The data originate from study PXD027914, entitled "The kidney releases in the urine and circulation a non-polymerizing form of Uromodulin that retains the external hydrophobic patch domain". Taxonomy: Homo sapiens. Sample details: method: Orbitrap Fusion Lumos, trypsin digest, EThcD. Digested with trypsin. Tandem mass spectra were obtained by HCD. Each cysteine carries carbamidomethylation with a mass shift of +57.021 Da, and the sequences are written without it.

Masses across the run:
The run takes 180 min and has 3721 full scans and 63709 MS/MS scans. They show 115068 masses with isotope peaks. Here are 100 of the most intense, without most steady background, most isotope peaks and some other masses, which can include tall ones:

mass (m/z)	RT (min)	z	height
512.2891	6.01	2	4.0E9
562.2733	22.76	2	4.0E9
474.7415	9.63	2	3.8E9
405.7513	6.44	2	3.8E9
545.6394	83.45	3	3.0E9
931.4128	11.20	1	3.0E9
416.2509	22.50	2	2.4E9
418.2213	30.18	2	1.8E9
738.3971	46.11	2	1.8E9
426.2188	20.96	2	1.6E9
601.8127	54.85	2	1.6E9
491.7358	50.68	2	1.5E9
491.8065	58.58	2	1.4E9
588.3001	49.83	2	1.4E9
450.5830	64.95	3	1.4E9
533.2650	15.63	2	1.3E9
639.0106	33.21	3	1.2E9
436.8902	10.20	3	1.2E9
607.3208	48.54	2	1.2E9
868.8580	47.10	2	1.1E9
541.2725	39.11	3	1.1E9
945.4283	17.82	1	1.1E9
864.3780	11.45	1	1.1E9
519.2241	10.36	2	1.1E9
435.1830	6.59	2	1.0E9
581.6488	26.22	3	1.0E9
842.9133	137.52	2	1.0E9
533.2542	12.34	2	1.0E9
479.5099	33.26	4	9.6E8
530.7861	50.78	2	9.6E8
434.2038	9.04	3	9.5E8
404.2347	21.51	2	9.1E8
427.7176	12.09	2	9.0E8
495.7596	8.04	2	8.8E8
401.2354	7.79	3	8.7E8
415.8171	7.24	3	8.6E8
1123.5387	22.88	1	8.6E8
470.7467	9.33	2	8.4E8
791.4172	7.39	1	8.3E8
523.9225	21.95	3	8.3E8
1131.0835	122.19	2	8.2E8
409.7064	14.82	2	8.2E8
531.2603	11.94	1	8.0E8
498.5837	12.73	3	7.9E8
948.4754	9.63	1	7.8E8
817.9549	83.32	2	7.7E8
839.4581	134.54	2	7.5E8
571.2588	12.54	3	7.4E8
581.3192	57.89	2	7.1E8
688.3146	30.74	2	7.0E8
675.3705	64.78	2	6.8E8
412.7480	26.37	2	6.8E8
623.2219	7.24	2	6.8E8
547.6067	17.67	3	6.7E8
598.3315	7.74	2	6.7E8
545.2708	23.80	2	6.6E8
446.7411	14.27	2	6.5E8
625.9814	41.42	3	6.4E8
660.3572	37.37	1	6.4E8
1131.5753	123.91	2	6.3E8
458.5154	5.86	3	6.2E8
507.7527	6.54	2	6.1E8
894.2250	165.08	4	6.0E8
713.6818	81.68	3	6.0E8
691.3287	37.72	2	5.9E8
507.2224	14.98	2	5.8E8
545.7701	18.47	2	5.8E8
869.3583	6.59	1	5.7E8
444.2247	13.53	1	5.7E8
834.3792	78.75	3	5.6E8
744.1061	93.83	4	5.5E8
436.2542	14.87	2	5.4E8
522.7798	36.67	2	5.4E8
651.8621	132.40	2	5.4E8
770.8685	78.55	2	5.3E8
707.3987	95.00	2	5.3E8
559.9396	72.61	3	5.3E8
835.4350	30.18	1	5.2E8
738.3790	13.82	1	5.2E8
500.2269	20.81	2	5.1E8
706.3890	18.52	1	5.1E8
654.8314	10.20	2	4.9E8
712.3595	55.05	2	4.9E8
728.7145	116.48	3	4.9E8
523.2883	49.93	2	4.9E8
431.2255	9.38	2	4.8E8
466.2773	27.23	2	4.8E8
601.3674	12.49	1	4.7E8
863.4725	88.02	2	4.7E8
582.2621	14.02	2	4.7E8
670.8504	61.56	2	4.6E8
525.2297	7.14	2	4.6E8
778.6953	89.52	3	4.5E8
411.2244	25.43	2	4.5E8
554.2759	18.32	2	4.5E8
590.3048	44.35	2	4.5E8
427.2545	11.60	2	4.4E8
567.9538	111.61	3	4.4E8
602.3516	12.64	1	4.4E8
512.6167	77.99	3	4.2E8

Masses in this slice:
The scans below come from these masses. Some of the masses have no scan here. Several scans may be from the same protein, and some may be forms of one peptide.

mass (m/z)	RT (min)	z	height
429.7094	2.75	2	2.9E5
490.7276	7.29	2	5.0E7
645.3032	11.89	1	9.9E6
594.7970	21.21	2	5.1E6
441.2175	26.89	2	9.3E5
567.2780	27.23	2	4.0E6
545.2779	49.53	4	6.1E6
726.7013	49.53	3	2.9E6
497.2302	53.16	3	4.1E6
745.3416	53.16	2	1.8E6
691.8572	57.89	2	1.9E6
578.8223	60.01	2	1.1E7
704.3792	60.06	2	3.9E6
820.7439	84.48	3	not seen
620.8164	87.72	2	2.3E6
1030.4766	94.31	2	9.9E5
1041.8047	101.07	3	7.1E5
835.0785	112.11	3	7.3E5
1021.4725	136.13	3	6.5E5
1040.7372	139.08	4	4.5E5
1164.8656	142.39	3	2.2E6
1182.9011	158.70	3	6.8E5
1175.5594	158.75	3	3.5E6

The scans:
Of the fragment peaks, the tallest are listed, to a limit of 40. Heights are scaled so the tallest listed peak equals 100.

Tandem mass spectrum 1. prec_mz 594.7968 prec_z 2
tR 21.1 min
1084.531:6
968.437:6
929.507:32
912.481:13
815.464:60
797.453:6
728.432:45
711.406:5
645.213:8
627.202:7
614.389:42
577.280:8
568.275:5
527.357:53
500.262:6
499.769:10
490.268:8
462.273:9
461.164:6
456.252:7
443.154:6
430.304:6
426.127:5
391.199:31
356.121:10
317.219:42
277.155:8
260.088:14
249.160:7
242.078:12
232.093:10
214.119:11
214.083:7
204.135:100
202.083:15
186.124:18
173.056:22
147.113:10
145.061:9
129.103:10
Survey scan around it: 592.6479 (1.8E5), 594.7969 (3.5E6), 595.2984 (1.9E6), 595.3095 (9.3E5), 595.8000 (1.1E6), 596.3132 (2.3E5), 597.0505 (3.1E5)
Assignment: N[+0.9840]GSNSNSPLLGK, probability 99%
Protein: Cubilin (CUBN, O60494)
Interpreted peaks:
1084.531:6 [unassigned]
968.437:6 [b10-NH3+]
929.507:32 [y9+]
912.481:13 [y9-NH3+]
815.464:60 [y8+]
797.453:6 [y8-H2O+]
728.432:45 [y7+]
711.406:5 [y7-NH3+]
645.213:8 [b7-NH3+]
627.202:7 [unassigned]
614.389:42 [y6+]
577.280:8 [unassigned]
568.275:5 [unassigned]
527.357:53 [y5+]
500.262:6 [y10-NH3++]
499.769:10 [y10-H2O++]
490.268:8 [unassigned]
462.273:9 [unassigned]
461.164:6 [b5+]
456.252:7 [y9-H2O++]
443.154:6 [b5-H2O+]
430.304:6 [y4+]
426.127:5 [unassigned]
391.199:31 [unassigned]
356.121:10 [b4-H2O+]
317.219:42 [y3+]
277.155:8 [unassigned]
260.088:14 [b3+]
249.160:7 [unassigned]
242.078:12 [b3-H2O+]
232.093:10 [a3+]
214.119:11 [unassigned]
214.083:7 [unassigned]
204.135:100 [y2+]
202.083:15 [internal SN]
186.124:18 [y2-H2O+]
173.056:22 [b2+]
147.113:10 [y1+]
145.061:9 [a2+]
129.103:10 [y1-H2O+]

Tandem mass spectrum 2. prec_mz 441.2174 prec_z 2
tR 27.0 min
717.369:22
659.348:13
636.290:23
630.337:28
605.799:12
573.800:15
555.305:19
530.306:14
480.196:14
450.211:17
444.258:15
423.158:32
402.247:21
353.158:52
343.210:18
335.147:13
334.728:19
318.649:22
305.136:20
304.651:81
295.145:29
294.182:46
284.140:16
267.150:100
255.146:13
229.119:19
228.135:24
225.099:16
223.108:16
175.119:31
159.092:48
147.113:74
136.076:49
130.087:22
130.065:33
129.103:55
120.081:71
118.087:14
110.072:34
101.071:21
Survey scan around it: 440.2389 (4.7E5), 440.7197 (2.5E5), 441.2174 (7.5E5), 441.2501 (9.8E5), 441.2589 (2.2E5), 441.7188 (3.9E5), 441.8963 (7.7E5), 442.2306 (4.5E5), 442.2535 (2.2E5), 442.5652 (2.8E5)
Assignment: HSQPWQV, probability 95%
Protein: Prostate-specific antigen (KLK3, P07288) (or a close relative)
Interpreted peaks:
717.369:22 [unassigned]
659.348:13 [unassigned]
636.290:23 [b5+]
630.337:28 [unassigned]
605.799:12 [unassigned]
573.800:15 [unassigned]
555.305:19 [unassigned]
530.306:14 [unassigned]
480.196:14 [unassigned]
450.211:17 [b4+]
444.258:15 [unassigned]
423.158:32 [unassigned]
402.247:21 [unassigned]
353.158:52 [b3+]
343.210:18 [unassigned]
335.147:13 [b3-H2O+]
334.728:19 [unassigned]
318.649:22 [b5++]
305.136:20 [unassigned]
304.651:81 [unassigned]
295.145:29 [unassigned]
294.182:46 [unassigned]
284.140:16 [unassigned]
267.150:100 [unassigned]
255.146:13 [unassigned]
229.119:19 [y2-NH3+]
228.135:24 [y2-H2O+]
225.099:16 [b2+]
223.108:16 [unassigned]
175.119:31 [unassigned]
159.092:48 [immonium W]
147.113:74 [unassigned]
136.076:49 [unassigned]
130.087:22 [unassigned]
130.065:33 [unassigned]
129.103:55 [unassigned]
120.081:71 [unassigned]
118.087:14 [y1+]
110.072:34 [immonium H]
101.071:21 [immonium Q]

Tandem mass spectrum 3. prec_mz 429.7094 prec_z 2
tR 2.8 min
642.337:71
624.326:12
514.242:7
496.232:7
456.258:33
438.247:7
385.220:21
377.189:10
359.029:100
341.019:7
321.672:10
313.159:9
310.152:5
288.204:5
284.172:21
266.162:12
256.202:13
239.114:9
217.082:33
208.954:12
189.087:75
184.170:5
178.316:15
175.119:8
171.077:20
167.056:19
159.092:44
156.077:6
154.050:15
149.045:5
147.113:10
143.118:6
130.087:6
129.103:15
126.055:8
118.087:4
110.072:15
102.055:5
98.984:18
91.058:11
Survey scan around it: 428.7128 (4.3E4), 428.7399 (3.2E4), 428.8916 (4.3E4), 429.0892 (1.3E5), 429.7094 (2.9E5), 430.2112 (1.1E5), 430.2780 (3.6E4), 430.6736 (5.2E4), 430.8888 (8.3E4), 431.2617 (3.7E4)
Assignment: SEWATHK, probability 99%
Protein: Interleukin-6 receptor subunit beta (IL6ST, P40189)
Interpreted peaks:
642.337:71 [y5+]
624.326:12 [y5-H2O+]
514.242:7 [unassigned]
496.232:7 [internal WATH]
456.258:33 [y4+]
438.247:7 [y4-H2O+]
385.220:21 [y3+]
377.189:10 [y6-H2O++]
359.029:100 [unassigned]
341.019:7 [unassigned]
321.672:10 [y5++]
313.159:9 [y5-NH3++]
310.152:5 [internal ATH]
288.204:5 [unassigned]
284.172:21 [y2+]
266.162:12 [y2-H2O+]
256.202:13 [unassigned]
239.114:9 [internal TH]
217.082:33 [b2+]
208.954:12 [unassigned]
189.087:75 [a2+]
184.170:5 [unassigned]
178.316:15 [unassigned]
175.119:8 [unassigned]
171.077:20 [unassigned]
167.056:19 [unassigned]
159.092:44 [immonium W]
156.077:6 [unassigned]
154.050:15 [unassigned]
149.045:5 [unassigned]
147.113:10 [y1+]
143.118:6 [unassigned]
130.087:6 [y1-NH3+]
129.103:15 [y1-H2O+]
126.055:8 [unassigned]
118.087:4 [unassigned]
110.072:15 [immonium H]
102.055:5 [immonium E]
98.984:18 [unassigned]
91.058:11 [unassigned]

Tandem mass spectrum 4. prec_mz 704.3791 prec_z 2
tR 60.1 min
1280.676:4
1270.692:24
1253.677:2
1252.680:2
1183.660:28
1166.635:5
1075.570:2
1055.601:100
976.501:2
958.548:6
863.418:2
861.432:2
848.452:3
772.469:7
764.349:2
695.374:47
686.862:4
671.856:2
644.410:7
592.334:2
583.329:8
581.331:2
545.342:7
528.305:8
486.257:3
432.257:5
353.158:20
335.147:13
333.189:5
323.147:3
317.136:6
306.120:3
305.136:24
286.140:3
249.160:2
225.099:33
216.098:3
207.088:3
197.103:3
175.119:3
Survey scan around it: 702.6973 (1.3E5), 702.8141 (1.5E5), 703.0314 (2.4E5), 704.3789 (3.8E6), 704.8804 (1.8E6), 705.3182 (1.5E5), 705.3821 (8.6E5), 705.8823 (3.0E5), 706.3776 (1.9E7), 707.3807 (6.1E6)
Relative to scan 2, the neutral mass is about 526.32 Da heavier. Recurring here: that scan's b2+ and b3+. Shifted by that mass: that scan's y1+ to 644.41 (y6+ here).
Assignment: HSQPWQVLVASR, probability 99%
Protein: Prostate-specific antigen (KLK3, P07288)
Interpreted peaks:
1280.676:4 [unassigned]
1270.692:24 [y11+]
1253.677:2 [y11-NH3+]
1252.680:2 [y11-H2O+]
1183.660:28 [y10+]
1166.635:5 [y10-NH3+]
1075.570:2 [b9+]
1055.601:100 [y9+]
976.501:2 [b8+]
958.548:6 [y8+]
863.418:2 [b7+]
861.432:2 [unassigned]
848.452:3 [unassigned]
772.469:7 [y7+]
764.349:2 [b6+]
695.374:47 [precursor-H2O++]
686.862:4 [unassigned]
671.856:2 [unassigned]
644.410:7 [y6+]
592.334:2 [y10++]
583.329:8 [y10-H2O++]
581.331:2 [unassigned]
545.342:7 [y5+]
528.305:8 [y9++]
486.257:3 [unassigned]
432.257:5 [y4+]
353.158:20 [b3+]
335.147:13 [b3-H2O+]
333.189:5 [y3+]
323.147:3 [unassigned]
317.136:6 [unassigned]
306.120:3 [unassigned]
305.136:24 [unassigned]
286.140:3 [unassigned]
249.160:2 [unassigned]
225.099:33 [b2+]
216.098:3 [internal SQ]
207.088:3 [b2-H2O+]
197.103:3 [a2+]
175.119:3 [y1+]

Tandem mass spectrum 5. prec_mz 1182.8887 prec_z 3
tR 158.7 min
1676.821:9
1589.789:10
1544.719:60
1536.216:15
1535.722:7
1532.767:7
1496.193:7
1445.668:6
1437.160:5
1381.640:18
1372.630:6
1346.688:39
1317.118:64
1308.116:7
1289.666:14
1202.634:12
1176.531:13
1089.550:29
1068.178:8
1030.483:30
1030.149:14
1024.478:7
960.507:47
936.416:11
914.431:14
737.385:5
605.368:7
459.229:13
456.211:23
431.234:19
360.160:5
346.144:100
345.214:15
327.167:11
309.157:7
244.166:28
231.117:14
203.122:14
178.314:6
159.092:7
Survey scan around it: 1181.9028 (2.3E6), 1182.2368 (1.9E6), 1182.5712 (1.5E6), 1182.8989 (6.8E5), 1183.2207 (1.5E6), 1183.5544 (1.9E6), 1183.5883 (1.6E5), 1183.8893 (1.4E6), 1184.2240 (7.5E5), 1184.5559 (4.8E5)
Assignment: none found

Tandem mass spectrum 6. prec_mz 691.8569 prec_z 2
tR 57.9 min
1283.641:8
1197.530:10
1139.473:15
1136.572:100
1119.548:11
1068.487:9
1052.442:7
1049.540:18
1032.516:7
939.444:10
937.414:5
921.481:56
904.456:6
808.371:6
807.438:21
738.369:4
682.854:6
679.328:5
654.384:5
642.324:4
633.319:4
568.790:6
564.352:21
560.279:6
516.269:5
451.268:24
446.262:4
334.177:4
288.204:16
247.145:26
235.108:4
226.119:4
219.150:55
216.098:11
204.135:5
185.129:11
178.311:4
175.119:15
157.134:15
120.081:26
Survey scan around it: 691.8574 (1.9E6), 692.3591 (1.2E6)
Assignment: VFSQNNELYLR, probability 99%
Protein: Cubilin (CUBN, O60494)
Interpreted peaks:
1283.641:8 [y10+]
1197.530:10 [unassigned]
1139.473:15 [unassigned]
1136.572:100 [y9+]
1119.548:11 [y9-NH3+]
1068.487:9 [unassigned]
1052.442:7 [unassigned]
1049.540:18 [y8+]
1032.516:7 [y8-NH3+]
939.444:10 [unassigned]
937.414:5 [unassigned]
921.481:56 [y7+]
904.456:6 [y7-NH3+]
808.371:6 [unassigned]
807.438:21 [y6+]
738.369:4 [unassigned]
682.854:6 [precursor-H2O++]
679.328:5 [unassigned]
654.384:5 [unassigned]
642.324:4 [y10++]
633.319:4 [y10-H2O++]
568.790:6 [y9++]
564.352:21 [y4+]
560.279:6 [y9-NH3++]
516.269:5 [y8-H2O++]
451.268:24 [y3+]
446.262:4 [unassigned]
334.177:4 [b3+]
288.204:16 [y2+]
247.145:26 [b2+]
235.108:4 [internal FS]
226.119:4 [unassigned]
219.150:55 [a2+]
216.098:11 [internal SQ]
204.135:5 [unassigned]
185.129:11 [unassigned]
178.311:4 [unassigned]
175.119:15 [y1+]
157.134:15 [unassigned]
120.081:26 [immonium F]

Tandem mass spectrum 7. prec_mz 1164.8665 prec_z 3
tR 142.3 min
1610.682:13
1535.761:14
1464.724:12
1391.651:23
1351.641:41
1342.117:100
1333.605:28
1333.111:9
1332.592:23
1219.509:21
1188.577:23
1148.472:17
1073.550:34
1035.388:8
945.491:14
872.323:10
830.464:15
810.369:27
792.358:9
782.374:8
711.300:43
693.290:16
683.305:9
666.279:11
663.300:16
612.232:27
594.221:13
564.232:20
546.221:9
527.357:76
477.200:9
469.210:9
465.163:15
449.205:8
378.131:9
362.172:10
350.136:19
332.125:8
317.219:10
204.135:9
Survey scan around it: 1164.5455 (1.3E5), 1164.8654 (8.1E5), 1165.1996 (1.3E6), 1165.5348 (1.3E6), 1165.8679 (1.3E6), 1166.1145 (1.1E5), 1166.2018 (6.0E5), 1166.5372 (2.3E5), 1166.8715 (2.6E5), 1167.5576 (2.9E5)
Assignment: FSDFDVVPSTSCSHDYLAIYDGAN[+0.9840]TSDPLLGK, probability 90%
Protein: Cubilin (CUBN, O60494)
Interpreted peaks:
1610.682:13 [unassigned]
1535.761:14 [y15+]
1464.724:12 [y14+]
1391.651:23 [y26++]
1351.641:41 [y13+]
1342.117:100 [y25++]
1333.605:28 [unassigned]
1333.111:9 [y25-H2O++]
1332.592:23 [unassigned]
1219.509:21 [unassigned]
1188.577:23 [y12+]
1148.472:17 [unassigned]
1073.550:34 [y11+]
1035.388:8 [unassigned]
945.491:14 [y9+]
872.323:10 [unassigned]
830.464:15 [y8+]
810.369:27 [b7+]
792.358:9 [b7-H2O+]
782.374:8 [a7+]
711.300:43 [b6+]
693.290:16 [b6-H2O+]
683.305:9 [a6+]
666.279:11 [unassigned]
663.300:16 [unassigned]
612.232:27 [b5+]
594.221:13 [b5-H2O+]
564.232:20 [unassigned]
546.221:9 [unassigned]
527.357:76 [y5+]
477.200:9 [internal DFDV]
469.210:9 [unassigned]
465.163:15 [internal SDFD]
449.205:8 [internal IYDG]
378.131:9 [internal DFD]
362.172:10 [internal FDV]
350.136:19 [b3+]
332.125:8 [b3-H2O+]
317.219:10 [y3+]
204.135:9 [y2+]

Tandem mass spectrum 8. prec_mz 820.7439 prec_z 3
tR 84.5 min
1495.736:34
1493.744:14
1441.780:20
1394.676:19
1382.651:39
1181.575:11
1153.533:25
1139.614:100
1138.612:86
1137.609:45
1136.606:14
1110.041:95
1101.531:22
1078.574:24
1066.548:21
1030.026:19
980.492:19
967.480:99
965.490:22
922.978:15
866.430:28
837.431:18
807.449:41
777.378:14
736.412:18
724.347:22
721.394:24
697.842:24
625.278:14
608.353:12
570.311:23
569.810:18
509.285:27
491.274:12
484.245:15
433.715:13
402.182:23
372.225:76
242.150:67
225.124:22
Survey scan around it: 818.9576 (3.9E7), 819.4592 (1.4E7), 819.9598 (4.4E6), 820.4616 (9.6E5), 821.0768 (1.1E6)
Assignment: LQCVDLHVISNDVCAQVHPQK, probability 99%
Protein: Prostate-specific antigen (KLK3, P07288)
Interpreted peaks:
1495.736:34 [y13+]
1493.744:14 [b13+]
1441.780:20 [unassigned]
1394.676:19 [b12+]
1382.651:39 [y12+]
1181.575:11 [y10+]
1153.533:25 [unassigned]
1139.614:100 [unassigned]
1138.612:86 [unassigned]
1137.609:45 [unassigned]
1136.606:14 [unassigned]
1110.041:95 [y19++]
1101.531:22 [y19-NH3++]
1078.574:24 [b9+]
1066.548:21 [y9+]
1030.026:19 [y18++]
980.492:19 [y17++]
967.480:99 [y8+]
965.490:22 [b8+]
922.978:15 [y16++]
866.430:28 [unassigned]
837.431:18 [unassigned]
807.449:41 [y7+]
777.378:14 [unassigned]
736.412:18 [y6+]
724.347:22 [unassigned]
721.394:24 [unassigned]
697.842:24 [b12++]
625.278:14 [unassigned]
608.353:12 [y5+]
570.311:23 [unassigned]
569.810:18 [unassigned]
509.285:27 [y4+]
491.274:12 [y4-H2O+]
484.245:15 [y8++]
433.715:13 [b7++]
402.182:23 [b3+]
372.225:76 [y3+]
242.150:67 [b2+]
225.124:22 [b2-NH3+]

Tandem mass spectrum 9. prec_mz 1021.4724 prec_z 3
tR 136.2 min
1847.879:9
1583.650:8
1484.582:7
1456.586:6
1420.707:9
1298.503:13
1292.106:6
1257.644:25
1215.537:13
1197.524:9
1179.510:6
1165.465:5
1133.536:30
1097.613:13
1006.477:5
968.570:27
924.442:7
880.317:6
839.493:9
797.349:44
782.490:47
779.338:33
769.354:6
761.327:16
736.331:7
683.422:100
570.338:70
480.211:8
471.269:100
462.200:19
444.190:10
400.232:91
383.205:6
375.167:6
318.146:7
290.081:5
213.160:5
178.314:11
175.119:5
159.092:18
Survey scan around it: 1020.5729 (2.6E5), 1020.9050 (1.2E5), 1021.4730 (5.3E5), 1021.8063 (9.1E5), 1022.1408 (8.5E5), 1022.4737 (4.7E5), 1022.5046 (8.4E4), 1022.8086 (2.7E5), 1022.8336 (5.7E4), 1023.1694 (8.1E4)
Assignment: GSFTSPGYPGTYPN[+0.9840]NTYCEWVLVAPAGR, probability 45%; or GSFTSPGYPGTYPNN[+0.9840]TYCEWVLVAPAGR, probability 45%
Protein: Cubilin (CUBN, O60494)
Interpreted peaks (first sequence):
1847.879:9 [y16+]
1583.650:8 [unassigned]
1484.582:7 [unassigned]
1456.586:6 [unassigned]
1420.707:9 [y12+]
1298.503:13 [unassigned]
1292.106:6 [y23++]
1257.644:25 [y11+]
1215.537:13 [b12+]
1197.524:9 [b12-H2O+]
1179.510:6 [unassigned]
1165.465:5 [unassigned]
1133.536:30 [y20++]
1097.613:13 [y10+]
1006.477:5 [unassigned]
968.570:27 [y9+]
924.442:7 [y16++]
880.317:6 [unassigned]
839.493:9 [unassigned]
797.349:44 [b8+]
782.490:47 [y8+]
779.338:33 [b8-H2O+]
769.354:6 [a8+]
761.327:16 [unassigned]
736.331:7 [unassigned]
683.422:100 [y7+]
570.338:70 [y6+]
480.211:8 [b5+]
471.269:100 [y5+]
462.200:19 [b5-H2O+]
444.190:10 [unassigned]
400.232:91 [y4+]
383.205:6 [y4-NH3+]
375.167:6 [b4-H2O+]
318.146:7 [internal PGY]
290.081:5 [internal CE]
213.160:5 [internal VL]
178.314:11 [unassigned]
175.119:5 [y1+]
159.092:18 [immonium W]

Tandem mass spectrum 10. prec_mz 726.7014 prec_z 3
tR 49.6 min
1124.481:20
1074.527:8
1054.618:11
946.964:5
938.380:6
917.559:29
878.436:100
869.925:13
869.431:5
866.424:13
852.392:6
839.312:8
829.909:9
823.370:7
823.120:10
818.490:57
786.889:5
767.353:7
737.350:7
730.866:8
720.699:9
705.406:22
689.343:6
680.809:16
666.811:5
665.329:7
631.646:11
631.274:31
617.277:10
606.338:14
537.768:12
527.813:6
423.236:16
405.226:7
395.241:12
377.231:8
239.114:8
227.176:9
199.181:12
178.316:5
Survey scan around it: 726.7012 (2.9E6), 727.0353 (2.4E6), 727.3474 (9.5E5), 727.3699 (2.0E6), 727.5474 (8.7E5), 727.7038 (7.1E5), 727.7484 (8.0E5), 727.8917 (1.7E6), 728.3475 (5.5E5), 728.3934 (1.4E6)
Assignment: LATHPSCNNEHVIVFNGIR, probability 99%
Protein: Cubilin (CUBN, O60494)
Interpreted peaks:
1124.481:20 [b10+]
1074.527:8 [unassigned]
1054.618:11 [y9+]
946.964:5 [y16++]
938.380:6 [unassigned]
917.559:29 [y8+]
878.436:100 [y15++]
869.925:13 [y15-NH3++]
869.431:5 [y15-H2O++]
866.424:13 [unassigned]
852.392:6 [unassigned]
839.312:8 [unassigned]
829.909:9 [y14++]
823.370:7 [unassigned]
823.120:10 [unassigned]
818.490:57 [y7+]
786.889:5 [b14++]
767.353:7 [b7+]
737.350:7 [b13++]
730.866:8 [unassigned]
720.699:9 [precursor-H2O+++]
705.406:22 [y6+]
689.343:6 [unassigned]
680.809:16 [b12++]
666.811:5 [unassigned]
665.329:7 [y17+++]
631.646:11 [y16+++]
631.274:31 [b11++]
617.277:10 [unassigned]
606.338:14 [y5+]
537.768:12 [unassigned]
527.813:6 [y9++]
423.236:16 [b4+]
405.226:7 [b4-H2O+]
395.241:12 [a4+]
377.231:8 [unassigned]
239.114:8 [internal TH]
227.176:9 [unassigned]
199.181:12 [unassigned]
178.316:5 [unassigned]

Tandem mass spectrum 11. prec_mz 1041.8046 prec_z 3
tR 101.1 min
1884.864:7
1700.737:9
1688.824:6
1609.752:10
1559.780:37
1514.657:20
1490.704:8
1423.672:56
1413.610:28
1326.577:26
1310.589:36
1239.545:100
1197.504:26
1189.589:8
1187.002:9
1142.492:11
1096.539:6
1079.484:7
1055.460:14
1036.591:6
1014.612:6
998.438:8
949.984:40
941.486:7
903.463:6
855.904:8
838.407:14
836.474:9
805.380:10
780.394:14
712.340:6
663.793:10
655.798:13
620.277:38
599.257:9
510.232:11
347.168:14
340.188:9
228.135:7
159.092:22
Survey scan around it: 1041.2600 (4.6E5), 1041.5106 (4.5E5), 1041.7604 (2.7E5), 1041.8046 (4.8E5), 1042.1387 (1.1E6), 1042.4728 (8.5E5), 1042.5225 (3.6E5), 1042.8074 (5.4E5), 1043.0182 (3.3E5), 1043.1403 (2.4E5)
Assignment: SDSVTSDRGYEIIWTSSPSGCGGTLYGDR, probability 90%
Protein: Cubilin (CUBN, O60494)
Interpreted peaks:
1884.864:7 [b17+]
1700.737:9 [y16+]
1688.824:6 [unassigned]
1609.752:10 [b14+]
1559.780:37 [unassigned]
1514.657:20 [y15+]
1490.704:8 [unassigned]
1423.672:56 [b13+]
1413.610:28 [y14+]
1326.577:26 [y13+]
1310.589:36 [b12+]
1239.545:100 [y12+]
1197.504:26 [b11+]
1189.589:8 [unassigned]
1187.002:9 [unassigned]
1142.492:11 [y11+]
1096.539:6 [unassigned]
1079.484:7 [unassigned]
1055.460:14 [y10+]
1036.591:6 [unassigned]
1014.612:6 [unassigned]
998.438:8 [y9+]
949.984:40 [unassigned]
941.486:7 [unassigned]
903.463:6 [unassigned]
855.904:8 [b15++]
838.407:14 [y8+]
836.474:9 [unassigned]
805.380:10 [b14++]
780.394:14 [unassigned]
712.340:6 [b13++]
663.793:10 [y13++]
655.798:13 [b12++]
620.277:38 [y12++]
599.257:9 [b11++]
510.232:11 [y4+]
347.168:14 [y3+]
340.188:9 [unassigned]
228.135:7 [unassigned]
159.092:22 [immonium W]

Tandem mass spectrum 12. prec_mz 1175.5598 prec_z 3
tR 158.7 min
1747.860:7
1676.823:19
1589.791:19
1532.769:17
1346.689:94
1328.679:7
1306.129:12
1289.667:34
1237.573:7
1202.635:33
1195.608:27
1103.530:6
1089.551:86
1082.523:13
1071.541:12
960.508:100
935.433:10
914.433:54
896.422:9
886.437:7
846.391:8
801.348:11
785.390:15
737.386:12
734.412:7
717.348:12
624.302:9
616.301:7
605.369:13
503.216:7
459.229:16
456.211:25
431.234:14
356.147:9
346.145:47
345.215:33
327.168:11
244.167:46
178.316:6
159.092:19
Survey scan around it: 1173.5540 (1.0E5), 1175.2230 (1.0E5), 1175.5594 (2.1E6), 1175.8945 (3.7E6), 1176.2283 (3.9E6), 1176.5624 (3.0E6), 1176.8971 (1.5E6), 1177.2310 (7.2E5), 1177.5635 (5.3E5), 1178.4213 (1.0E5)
Assignment: VMDLPTQEPALGTTCYASGWGSIEPEEFLTPK, probability 99%
Protein: Prostate-specific antigen (KLK3, P07288)
Interpreted peaks:
1747.860:7 [y16+]
1676.823:19 [y15+]
1589.791:19 [y14+]
1532.769:17 [y13+]
1346.689:94 [y12+]
1328.679:7 [y12-H2O+]
1306.129:12 [y24++]
1289.667:34 [y11+]
1237.573:7 [unassigned]
1202.635:33 [y10+]
1195.608:27 [b11+]
1103.530:6 [unassigned]
1089.551:86 [y9+]
1082.523:13 [b10+]
1071.541:12 [y9-H2O+]
960.508:100 [y8+]
935.433:10 [unassigned]
914.433:54 [b8+]
896.422:9 [b8-H2O+]
886.437:7 [a8+]
846.391:8 [unassigned]
801.348:11 [unassigned]
785.390:15 [b7+]
737.386:12 [unassigned]
734.412:7 [y6+]
717.348:12 [internal PEEFLT]
624.302:9 [internal PTQEPA]
616.301:7 [internal PEEFL]
605.369:13 [y5+]
503.216:7 [internal PEEF]
459.229:16 [b4+]
456.211:25 [internal PTQE]
431.234:14 [a4+]
356.147:9 [internal EPE]
346.145:47 [b3+]
345.215:33 [y3+]
327.168:11 [internal PTQ]
244.167:46 [y2+]
178.316:6 [unassigned]
159.092:19 [immonium W]

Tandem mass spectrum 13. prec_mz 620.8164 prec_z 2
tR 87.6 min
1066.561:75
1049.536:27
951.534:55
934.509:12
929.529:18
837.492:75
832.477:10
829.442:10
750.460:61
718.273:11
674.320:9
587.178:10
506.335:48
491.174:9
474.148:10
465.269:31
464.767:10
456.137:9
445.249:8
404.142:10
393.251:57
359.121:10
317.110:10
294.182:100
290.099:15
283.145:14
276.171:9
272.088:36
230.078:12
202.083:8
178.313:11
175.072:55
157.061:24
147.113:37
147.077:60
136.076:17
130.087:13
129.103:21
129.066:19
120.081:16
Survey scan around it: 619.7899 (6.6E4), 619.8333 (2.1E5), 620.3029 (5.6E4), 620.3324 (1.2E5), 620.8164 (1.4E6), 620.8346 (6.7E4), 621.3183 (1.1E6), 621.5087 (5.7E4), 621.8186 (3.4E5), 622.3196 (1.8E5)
Assignment: SSN[+0.9840]NSMLLVFK, probability 99%
Protein: Cubilin (CUBN, O60494)
Interpreted peaks:
1066.561:75 [y9+]
1049.536:27 [y9-NH3+]
951.534:55 [y8+]
934.509:12 [y8-NH3+]
929.529:18 [unassigned]
837.492:75 [y7+]
832.477:10 [unassigned]
829.442:10 [unassigned]
750.460:61 [y6+]
718.273:11 [b7-NH3+]
674.320:9 [unassigned]
587.178:10 [unassigned]
506.335:48 [y4+]
491.174:9 [b5+]
474.148:10 [b5-NH3+]
465.269:31 [unassigned]
464.767:10 [unassigned]
456.137:9 [unassigned]
445.249:8 [internal SMLL]
404.142:10 [b4+]
393.251:57 [y3+]
359.121:10 [unassigned]
317.110:10 [internal SN[+0.9840]N]
294.182:100 [y2+]
290.099:15 [b3+]
283.145:14 [unassigned]
276.171:9 [y2-H2O+]
272.088:36 [b3-H2O+]
230.078:12 [internal N[+0.9840]N]
202.083:8 [internal NS]
178.313:11 [unassigned]
175.072:55 [b2+]
157.061:24 [b2-H2O+]
147.113:37 [y1+]
147.077:60 [a2+]
136.076:17 [unassigned]
130.087:13 [y1-NH3+]
129.103:21 [y1-H2O+]
129.066:19 [unassigned]
120.081:16 [immonium F]

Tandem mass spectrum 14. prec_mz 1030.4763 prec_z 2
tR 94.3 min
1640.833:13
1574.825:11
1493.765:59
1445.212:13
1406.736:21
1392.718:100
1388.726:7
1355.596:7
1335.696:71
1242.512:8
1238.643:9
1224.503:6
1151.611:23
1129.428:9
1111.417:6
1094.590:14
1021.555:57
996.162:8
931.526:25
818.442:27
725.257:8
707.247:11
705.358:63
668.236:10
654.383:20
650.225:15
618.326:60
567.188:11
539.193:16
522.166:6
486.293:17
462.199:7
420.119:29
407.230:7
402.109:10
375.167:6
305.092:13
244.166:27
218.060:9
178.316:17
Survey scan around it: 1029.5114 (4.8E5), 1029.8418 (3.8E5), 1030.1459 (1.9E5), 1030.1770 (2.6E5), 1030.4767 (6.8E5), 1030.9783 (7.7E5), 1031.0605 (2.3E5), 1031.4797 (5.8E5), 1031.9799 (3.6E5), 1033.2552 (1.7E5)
Assignment: CGSN[+0.9840]FTGPSGYIISPNYPK, probability 99%
Protein: Cubilin (CUBN, O60494)
Interpreted peaks:
1640.833:13 [y15+]
1574.825:11 [unassigned]
1493.765:59 [y14+]
1445.212:13 [unassigned]
1406.736:21 [unassigned]
1392.718:100 [y13+]
1388.726:7 [unassigned]
1355.596:7 [b13+]
1335.696:71 [y12+]
1242.512:8 [b12+]
1238.643:9 [y11+]
1224.503:6 [b12-H2O+]
1151.611:23 [y10+]
1129.428:9 [b11+]
1111.417:6 [b11-H2O+]
1094.590:14 [y9+]
1021.555:57 [unassigned]
996.162:8 [unassigned]
931.526:25 [y8+]
818.442:27 [y7+]
725.257:8 [b7+]
707.247:11 [b7-H2O+]
705.358:63 [y6+]
668.236:10 [b6+]
654.383:20 [unassigned]
650.225:15 [b6-H2O+]
618.326:60 [y5+]
567.188:11 [b5+]
539.193:16 [a5+]
522.166:6 [unassigned]
486.293:17 [unassigned]
462.199:7 [internal SPNY]
420.119:29 [b4+]
407.230:7 [y3+]
402.109:10 [b4-H2O+]
375.167:6 [internal PNY]
305.092:13 [b3+]
244.166:27 [y2+]
218.060:9 [b2+]
178.316:17 [unassigned]

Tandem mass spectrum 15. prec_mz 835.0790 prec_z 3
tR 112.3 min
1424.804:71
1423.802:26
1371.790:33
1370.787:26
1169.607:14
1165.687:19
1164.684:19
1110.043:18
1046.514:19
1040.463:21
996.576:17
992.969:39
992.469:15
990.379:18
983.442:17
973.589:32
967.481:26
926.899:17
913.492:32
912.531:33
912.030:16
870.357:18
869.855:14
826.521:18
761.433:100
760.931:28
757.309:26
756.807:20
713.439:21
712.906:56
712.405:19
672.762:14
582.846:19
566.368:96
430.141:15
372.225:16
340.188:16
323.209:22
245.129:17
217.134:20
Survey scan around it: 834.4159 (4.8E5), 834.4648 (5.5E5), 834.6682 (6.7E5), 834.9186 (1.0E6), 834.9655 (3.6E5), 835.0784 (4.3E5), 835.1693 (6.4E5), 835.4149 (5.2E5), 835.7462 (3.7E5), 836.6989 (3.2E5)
Assignment: unknown

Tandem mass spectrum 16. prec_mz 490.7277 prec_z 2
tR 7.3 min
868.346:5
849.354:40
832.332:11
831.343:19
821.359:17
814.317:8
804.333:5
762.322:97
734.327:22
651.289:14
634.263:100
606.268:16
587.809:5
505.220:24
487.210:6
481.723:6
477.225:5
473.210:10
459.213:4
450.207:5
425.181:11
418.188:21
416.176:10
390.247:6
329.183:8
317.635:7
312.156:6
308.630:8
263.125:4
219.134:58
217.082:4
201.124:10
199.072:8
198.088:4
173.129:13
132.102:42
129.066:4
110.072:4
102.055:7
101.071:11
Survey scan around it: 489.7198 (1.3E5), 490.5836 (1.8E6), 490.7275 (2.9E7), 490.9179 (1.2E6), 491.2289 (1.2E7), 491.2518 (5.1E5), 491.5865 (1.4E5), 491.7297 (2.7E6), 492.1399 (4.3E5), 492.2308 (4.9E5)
Assignment: RTCSEQSL, probability 99%
Protein: Isoform 2 of Mannan-binding lectin serine protease 2 (MASP2, O00187-2)
Interpreted peaks:
868.346:5 [unassigned]
849.354:40 [b7+]
832.332:11 [b7-NH3+]
831.343:19 [b7-H2O+]
821.359:17 [a7+]
814.317:8 [unassigned]
804.333:5 [unassigned]
762.322:97 [b6+]
734.327:22 [a6+]
651.289:14 [unassigned]
634.263:100 [b5+]
606.268:16 [a5+]
587.809:5 [unassigned]
505.220:24 [b4+]
487.210:6 [b4-H2O+]
481.723:6 [precursor-H2O++]
477.225:5 [a4+]
473.210:10 [unassigned]
459.213:4 [y4-NH3+]
450.207:5 [unassigned]
425.181:11 [b7++]
418.188:21 [b3+]
416.176:10 [b7-H2O++]
390.247:6 [unassigned]
329.183:8 [y3-H2O+]
317.635:7 [b5++]
312.156:6 [unassigned]
308.630:8 [b5-H2O++]
263.125:4 [unassigned]
219.134:58 [y2+]
217.082:4 [internal SE]
201.124:10 [y2-H2O+]
199.072:8 [internal SE-H2O]
198.088:4 [unassigned]
173.129:13 [unassigned]
132.102:42 [y1+]
129.066:4 [unassigned]
110.072:4 [unassigned]
102.055:7 [immonium E]
101.071:11 [immonium Q]

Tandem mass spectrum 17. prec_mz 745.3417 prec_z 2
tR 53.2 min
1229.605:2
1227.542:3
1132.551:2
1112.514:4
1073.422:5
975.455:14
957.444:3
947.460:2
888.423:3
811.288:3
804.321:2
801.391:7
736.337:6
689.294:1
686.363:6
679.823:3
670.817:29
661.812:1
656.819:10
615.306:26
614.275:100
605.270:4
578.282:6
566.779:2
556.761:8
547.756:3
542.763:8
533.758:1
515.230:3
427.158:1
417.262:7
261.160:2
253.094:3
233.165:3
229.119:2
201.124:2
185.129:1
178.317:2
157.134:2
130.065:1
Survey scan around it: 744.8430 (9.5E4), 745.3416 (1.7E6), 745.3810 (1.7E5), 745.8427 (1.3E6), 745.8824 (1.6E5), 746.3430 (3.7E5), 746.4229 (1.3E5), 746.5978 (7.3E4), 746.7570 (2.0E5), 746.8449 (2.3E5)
Assignment: FLRPGDDSSHDLM, probability 99%
Protein: Prostate-specific antigen (KLK3, P07288)
Interpreted peaks:
1229.605:2 [unassigned]
1227.542:3 [b11+]
1132.551:2 [unassigned]
1112.514:4 [b10+]
1073.422:5 [y10+]
975.455:14 [b9+]
957.444:3 [b9-H2O+]
947.460:2 [a9+]
888.423:3 [b8+]
811.288:3 [unassigned]
804.321:2 [y7+]
801.391:7 [b7+]
736.337:6 [precursor-H2O++]
689.294:1 [y6+]
686.363:6 [b6+]
679.823:3 [unassigned]
670.817:29 [b12++]
661.812:1 [b12-H2O++]
656.819:10 [unassigned]
615.306:26 [unassigned]
614.275:100 [b11++]
605.270:4 [b11-H2O++]
578.282:6 [unassigned]
566.779:2 [unassigned]
556.761:8 [b10++]
547.756:3 [b10-H2O++]
542.763:8 [unassigned]
533.758:1 [unassigned]
515.230:3 [y4+]
427.158:1 [internal DSSH]
417.262:7 [b3+]
261.160:2 [b2+]
253.094:3 [internal HD]
233.165:3 [a2+]
229.119:2 [internal DL]
201.124:2 [internal DL-CO]
185.129:1 [unassigned]
178.317:2 [unassigned]
157.134:2 [unassigned]
130.065:1 [unassigned]

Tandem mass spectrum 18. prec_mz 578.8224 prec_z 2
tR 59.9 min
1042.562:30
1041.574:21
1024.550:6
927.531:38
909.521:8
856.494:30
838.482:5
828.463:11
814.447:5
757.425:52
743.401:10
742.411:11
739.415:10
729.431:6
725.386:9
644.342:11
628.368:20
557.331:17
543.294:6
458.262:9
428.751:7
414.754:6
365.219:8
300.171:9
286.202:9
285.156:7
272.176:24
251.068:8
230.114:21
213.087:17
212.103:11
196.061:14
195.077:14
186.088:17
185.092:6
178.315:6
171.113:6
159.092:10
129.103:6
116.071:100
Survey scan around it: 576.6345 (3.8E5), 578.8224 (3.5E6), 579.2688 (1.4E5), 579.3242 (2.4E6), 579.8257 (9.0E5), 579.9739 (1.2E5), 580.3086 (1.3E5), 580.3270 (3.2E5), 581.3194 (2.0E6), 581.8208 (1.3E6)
Assignment: WIKDTIVANP, probability 99%
Protein: Prostate-specific antigen (KLK3, P07288)
Interpreted peaks:
1042.562:30 [unassigned]
1041.574:21 [b9+]
1024.550:6 [b9-NH3+]
927.531:38 [b8+]
909.521:8 [b8-H2O+]
856.494:30 [b7+]
838.482:5 [b7-H2O+]
828.463:11 [unassigned]
814.447:5 [unassigned]
757.425:52 [b6+]
743.401:10 [unassigned]
742.411:11 [unassigned]
739.415:10 [b6-H2O+]
729.431:6 [a6+]
725.386:9 [unassigned]
644.342:11 [b5+]
628.368:20 [unassigned]
557.331:17 [unassigned]
543.294:6 [b4+]
458.262:9 [internal IKDT]
428.751:7 [b7++]
414.754:6 [unassigned]
365.219:8 [unassigned]
300.171:9 [b2+]
286.202:9 [unassigned]
285.156:7 [internal VAN]
272.176:24 [a2+]
251.068:8 [unassigned]
230.114:21 [y2+]
213.087:17 [y2-NH3+]
212.103:11 [y2-H2O+]
196.061:14 [unassigned]
195.077:14 [unassigned]
186.088:17 [internal AN]
185.092:6 [unassigned]
178.315:6 [unassigned]
171.113:6 [internal VA]
159.092:10 [immonium W]
129.103:6 [unassigned]
116.071:100 [y1+]

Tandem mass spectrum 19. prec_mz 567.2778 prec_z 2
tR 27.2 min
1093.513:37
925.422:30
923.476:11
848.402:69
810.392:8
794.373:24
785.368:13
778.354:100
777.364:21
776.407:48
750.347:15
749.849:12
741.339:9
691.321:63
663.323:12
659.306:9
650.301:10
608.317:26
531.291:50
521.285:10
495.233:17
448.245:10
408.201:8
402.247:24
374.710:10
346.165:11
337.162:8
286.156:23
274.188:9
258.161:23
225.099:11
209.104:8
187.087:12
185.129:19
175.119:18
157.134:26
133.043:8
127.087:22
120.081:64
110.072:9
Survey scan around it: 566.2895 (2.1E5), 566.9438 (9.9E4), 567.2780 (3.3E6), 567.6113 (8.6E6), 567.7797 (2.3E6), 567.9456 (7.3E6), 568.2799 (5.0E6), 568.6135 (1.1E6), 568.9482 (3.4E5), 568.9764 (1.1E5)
Assignment: VWAGTEEVDK, probability 60%; or none of these, probability 40%
Protein: Cubilin (CUBN, O60494), if the peptide is right
Interpreted peaks:
1093.513:37 [unassigned]
925.422:30 [unassigned]
923.476:11 [unassigned]
848.402:69 [y8+]
810.392:8 [unassigned]
794.373:24 [unassigned]
785.368:13 [unassigned]
778.354:100 [unassigned]
777.364:21 [y7+]
776.407:48 [unassigned]
750.347:15 [unassigned]
749.849:12 [unassigned]
741.339:9 [unassigned]
691.321:63 [unassigned]
663.323:12 [unassigned]
659.306:9 [unassigned]
650.301:10 [unassigned]
608.317:26 [unassigned]
531.291:50 [unassigned]
521.285:10 [unassigned]
495.233:17 [unassigned]
448.245:10 [unassigned]
408.201:8 [unassigned]
402.247:24 [unassigned]
374.710:10 [unassigned]
346.165:11 [unassigned]
337.162:8 [unassigned]
286.156:23 [b2+]
274.188:9 [unassigned]
258.161:23 [a2+]
225.099:11 [unassigned]
209.104:8 [unassigned]
187.087:12 [unassigned]
185.129:19 [unassigned]
175.119:18 [unassigned]
157.134:26 [unassigned]
133.043:8 [unassigned]
127.087:22 [unassigned]
120.081:64 [unassigned]
110.072:9 [unassigned]

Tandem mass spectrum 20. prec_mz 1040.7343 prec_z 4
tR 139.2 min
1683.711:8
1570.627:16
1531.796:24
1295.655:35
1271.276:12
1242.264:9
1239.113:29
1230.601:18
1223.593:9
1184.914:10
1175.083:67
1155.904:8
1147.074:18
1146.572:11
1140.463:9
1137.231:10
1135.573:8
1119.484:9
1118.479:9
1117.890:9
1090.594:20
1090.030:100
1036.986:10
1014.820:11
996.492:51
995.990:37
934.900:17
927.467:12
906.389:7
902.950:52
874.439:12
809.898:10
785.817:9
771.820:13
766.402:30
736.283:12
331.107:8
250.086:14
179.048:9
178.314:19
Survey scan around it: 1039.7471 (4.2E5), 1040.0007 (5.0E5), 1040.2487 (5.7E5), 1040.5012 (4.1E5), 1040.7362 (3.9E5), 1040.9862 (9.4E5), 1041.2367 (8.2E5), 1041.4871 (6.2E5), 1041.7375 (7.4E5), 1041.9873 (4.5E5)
Assignment: unidentified

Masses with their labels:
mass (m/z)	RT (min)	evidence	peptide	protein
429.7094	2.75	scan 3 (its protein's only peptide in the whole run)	SEWATHK	IL6ST (rests on one peptide)
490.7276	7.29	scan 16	RTCSEQSL	MASP2
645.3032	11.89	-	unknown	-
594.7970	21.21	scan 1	N[+0.9840]GSNSNSPLLGK	CUBN
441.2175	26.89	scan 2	HSQPWQV	KLK3 (or a close relative)
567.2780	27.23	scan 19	VWAGTEEVDK (uncertain)	CUBN, if the peptide is right
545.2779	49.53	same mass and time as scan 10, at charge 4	LATHPSCNNEHVIVFNGIR	CUBN
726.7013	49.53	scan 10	LATHPSCNNEHVIVFNGIR	CUBN
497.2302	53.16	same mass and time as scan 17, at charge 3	FLRPGDDSSHDLM	KLK3
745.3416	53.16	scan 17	FLRPGDDSSHDLM	KLK3
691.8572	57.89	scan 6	VFSQNNELYLR	CUBN
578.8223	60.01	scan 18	WIKDTIVANP	KLK3
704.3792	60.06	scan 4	HSQPWQVLVASR	KLK3
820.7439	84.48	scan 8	LQCVDLHVISNDVCAQVHPQK	KLK3
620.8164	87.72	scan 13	SSN[+0.9840]NSMLLVFK	CUBN
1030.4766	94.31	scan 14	CGSN[+0.9840]FTGPSGYIISPNYPK	CUBN
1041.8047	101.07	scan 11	SDSVTSDRGYEIIWTSSPSGCGGTLYGDR	CUBN
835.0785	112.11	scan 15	unknown	-
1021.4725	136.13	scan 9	GSFTSPGYPGTYPN[+0.9840]NTYCEWVLVAPAGR (site uncertain)	CUBN
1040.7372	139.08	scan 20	unknown	-
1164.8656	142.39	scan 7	FSDFDVVPSTSCSHDYLAIYDGAN[+0.9840]TSDPLLGK	CUBN
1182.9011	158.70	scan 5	unknown	-
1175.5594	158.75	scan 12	VMDLPTQEPALGTTCYASGWGSIEPEEFLTPK	KLK3

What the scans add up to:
- Scans 1, 6, 7, 9, 10, 11, 13 and 14: 8 peptides of Cubilin (CUBN, O60494). These scans cover residues 2499-2517, 2920-2938, 3080-3111, 3123-3133, 3457-3468, 3478-3488 and 3491-3547 of its 3623 residues. Scan 19 may belong here too.
- Scans 2, 4, 8, 12, 17 and 18: 6 peptides of Prostate-specific antigen (KLK3, P07288). These scans cover residues 34-45, 110-122, 138-169, 171-191 and 252-261 of its 261 residues. 1 of the peptides could also come from a close relative.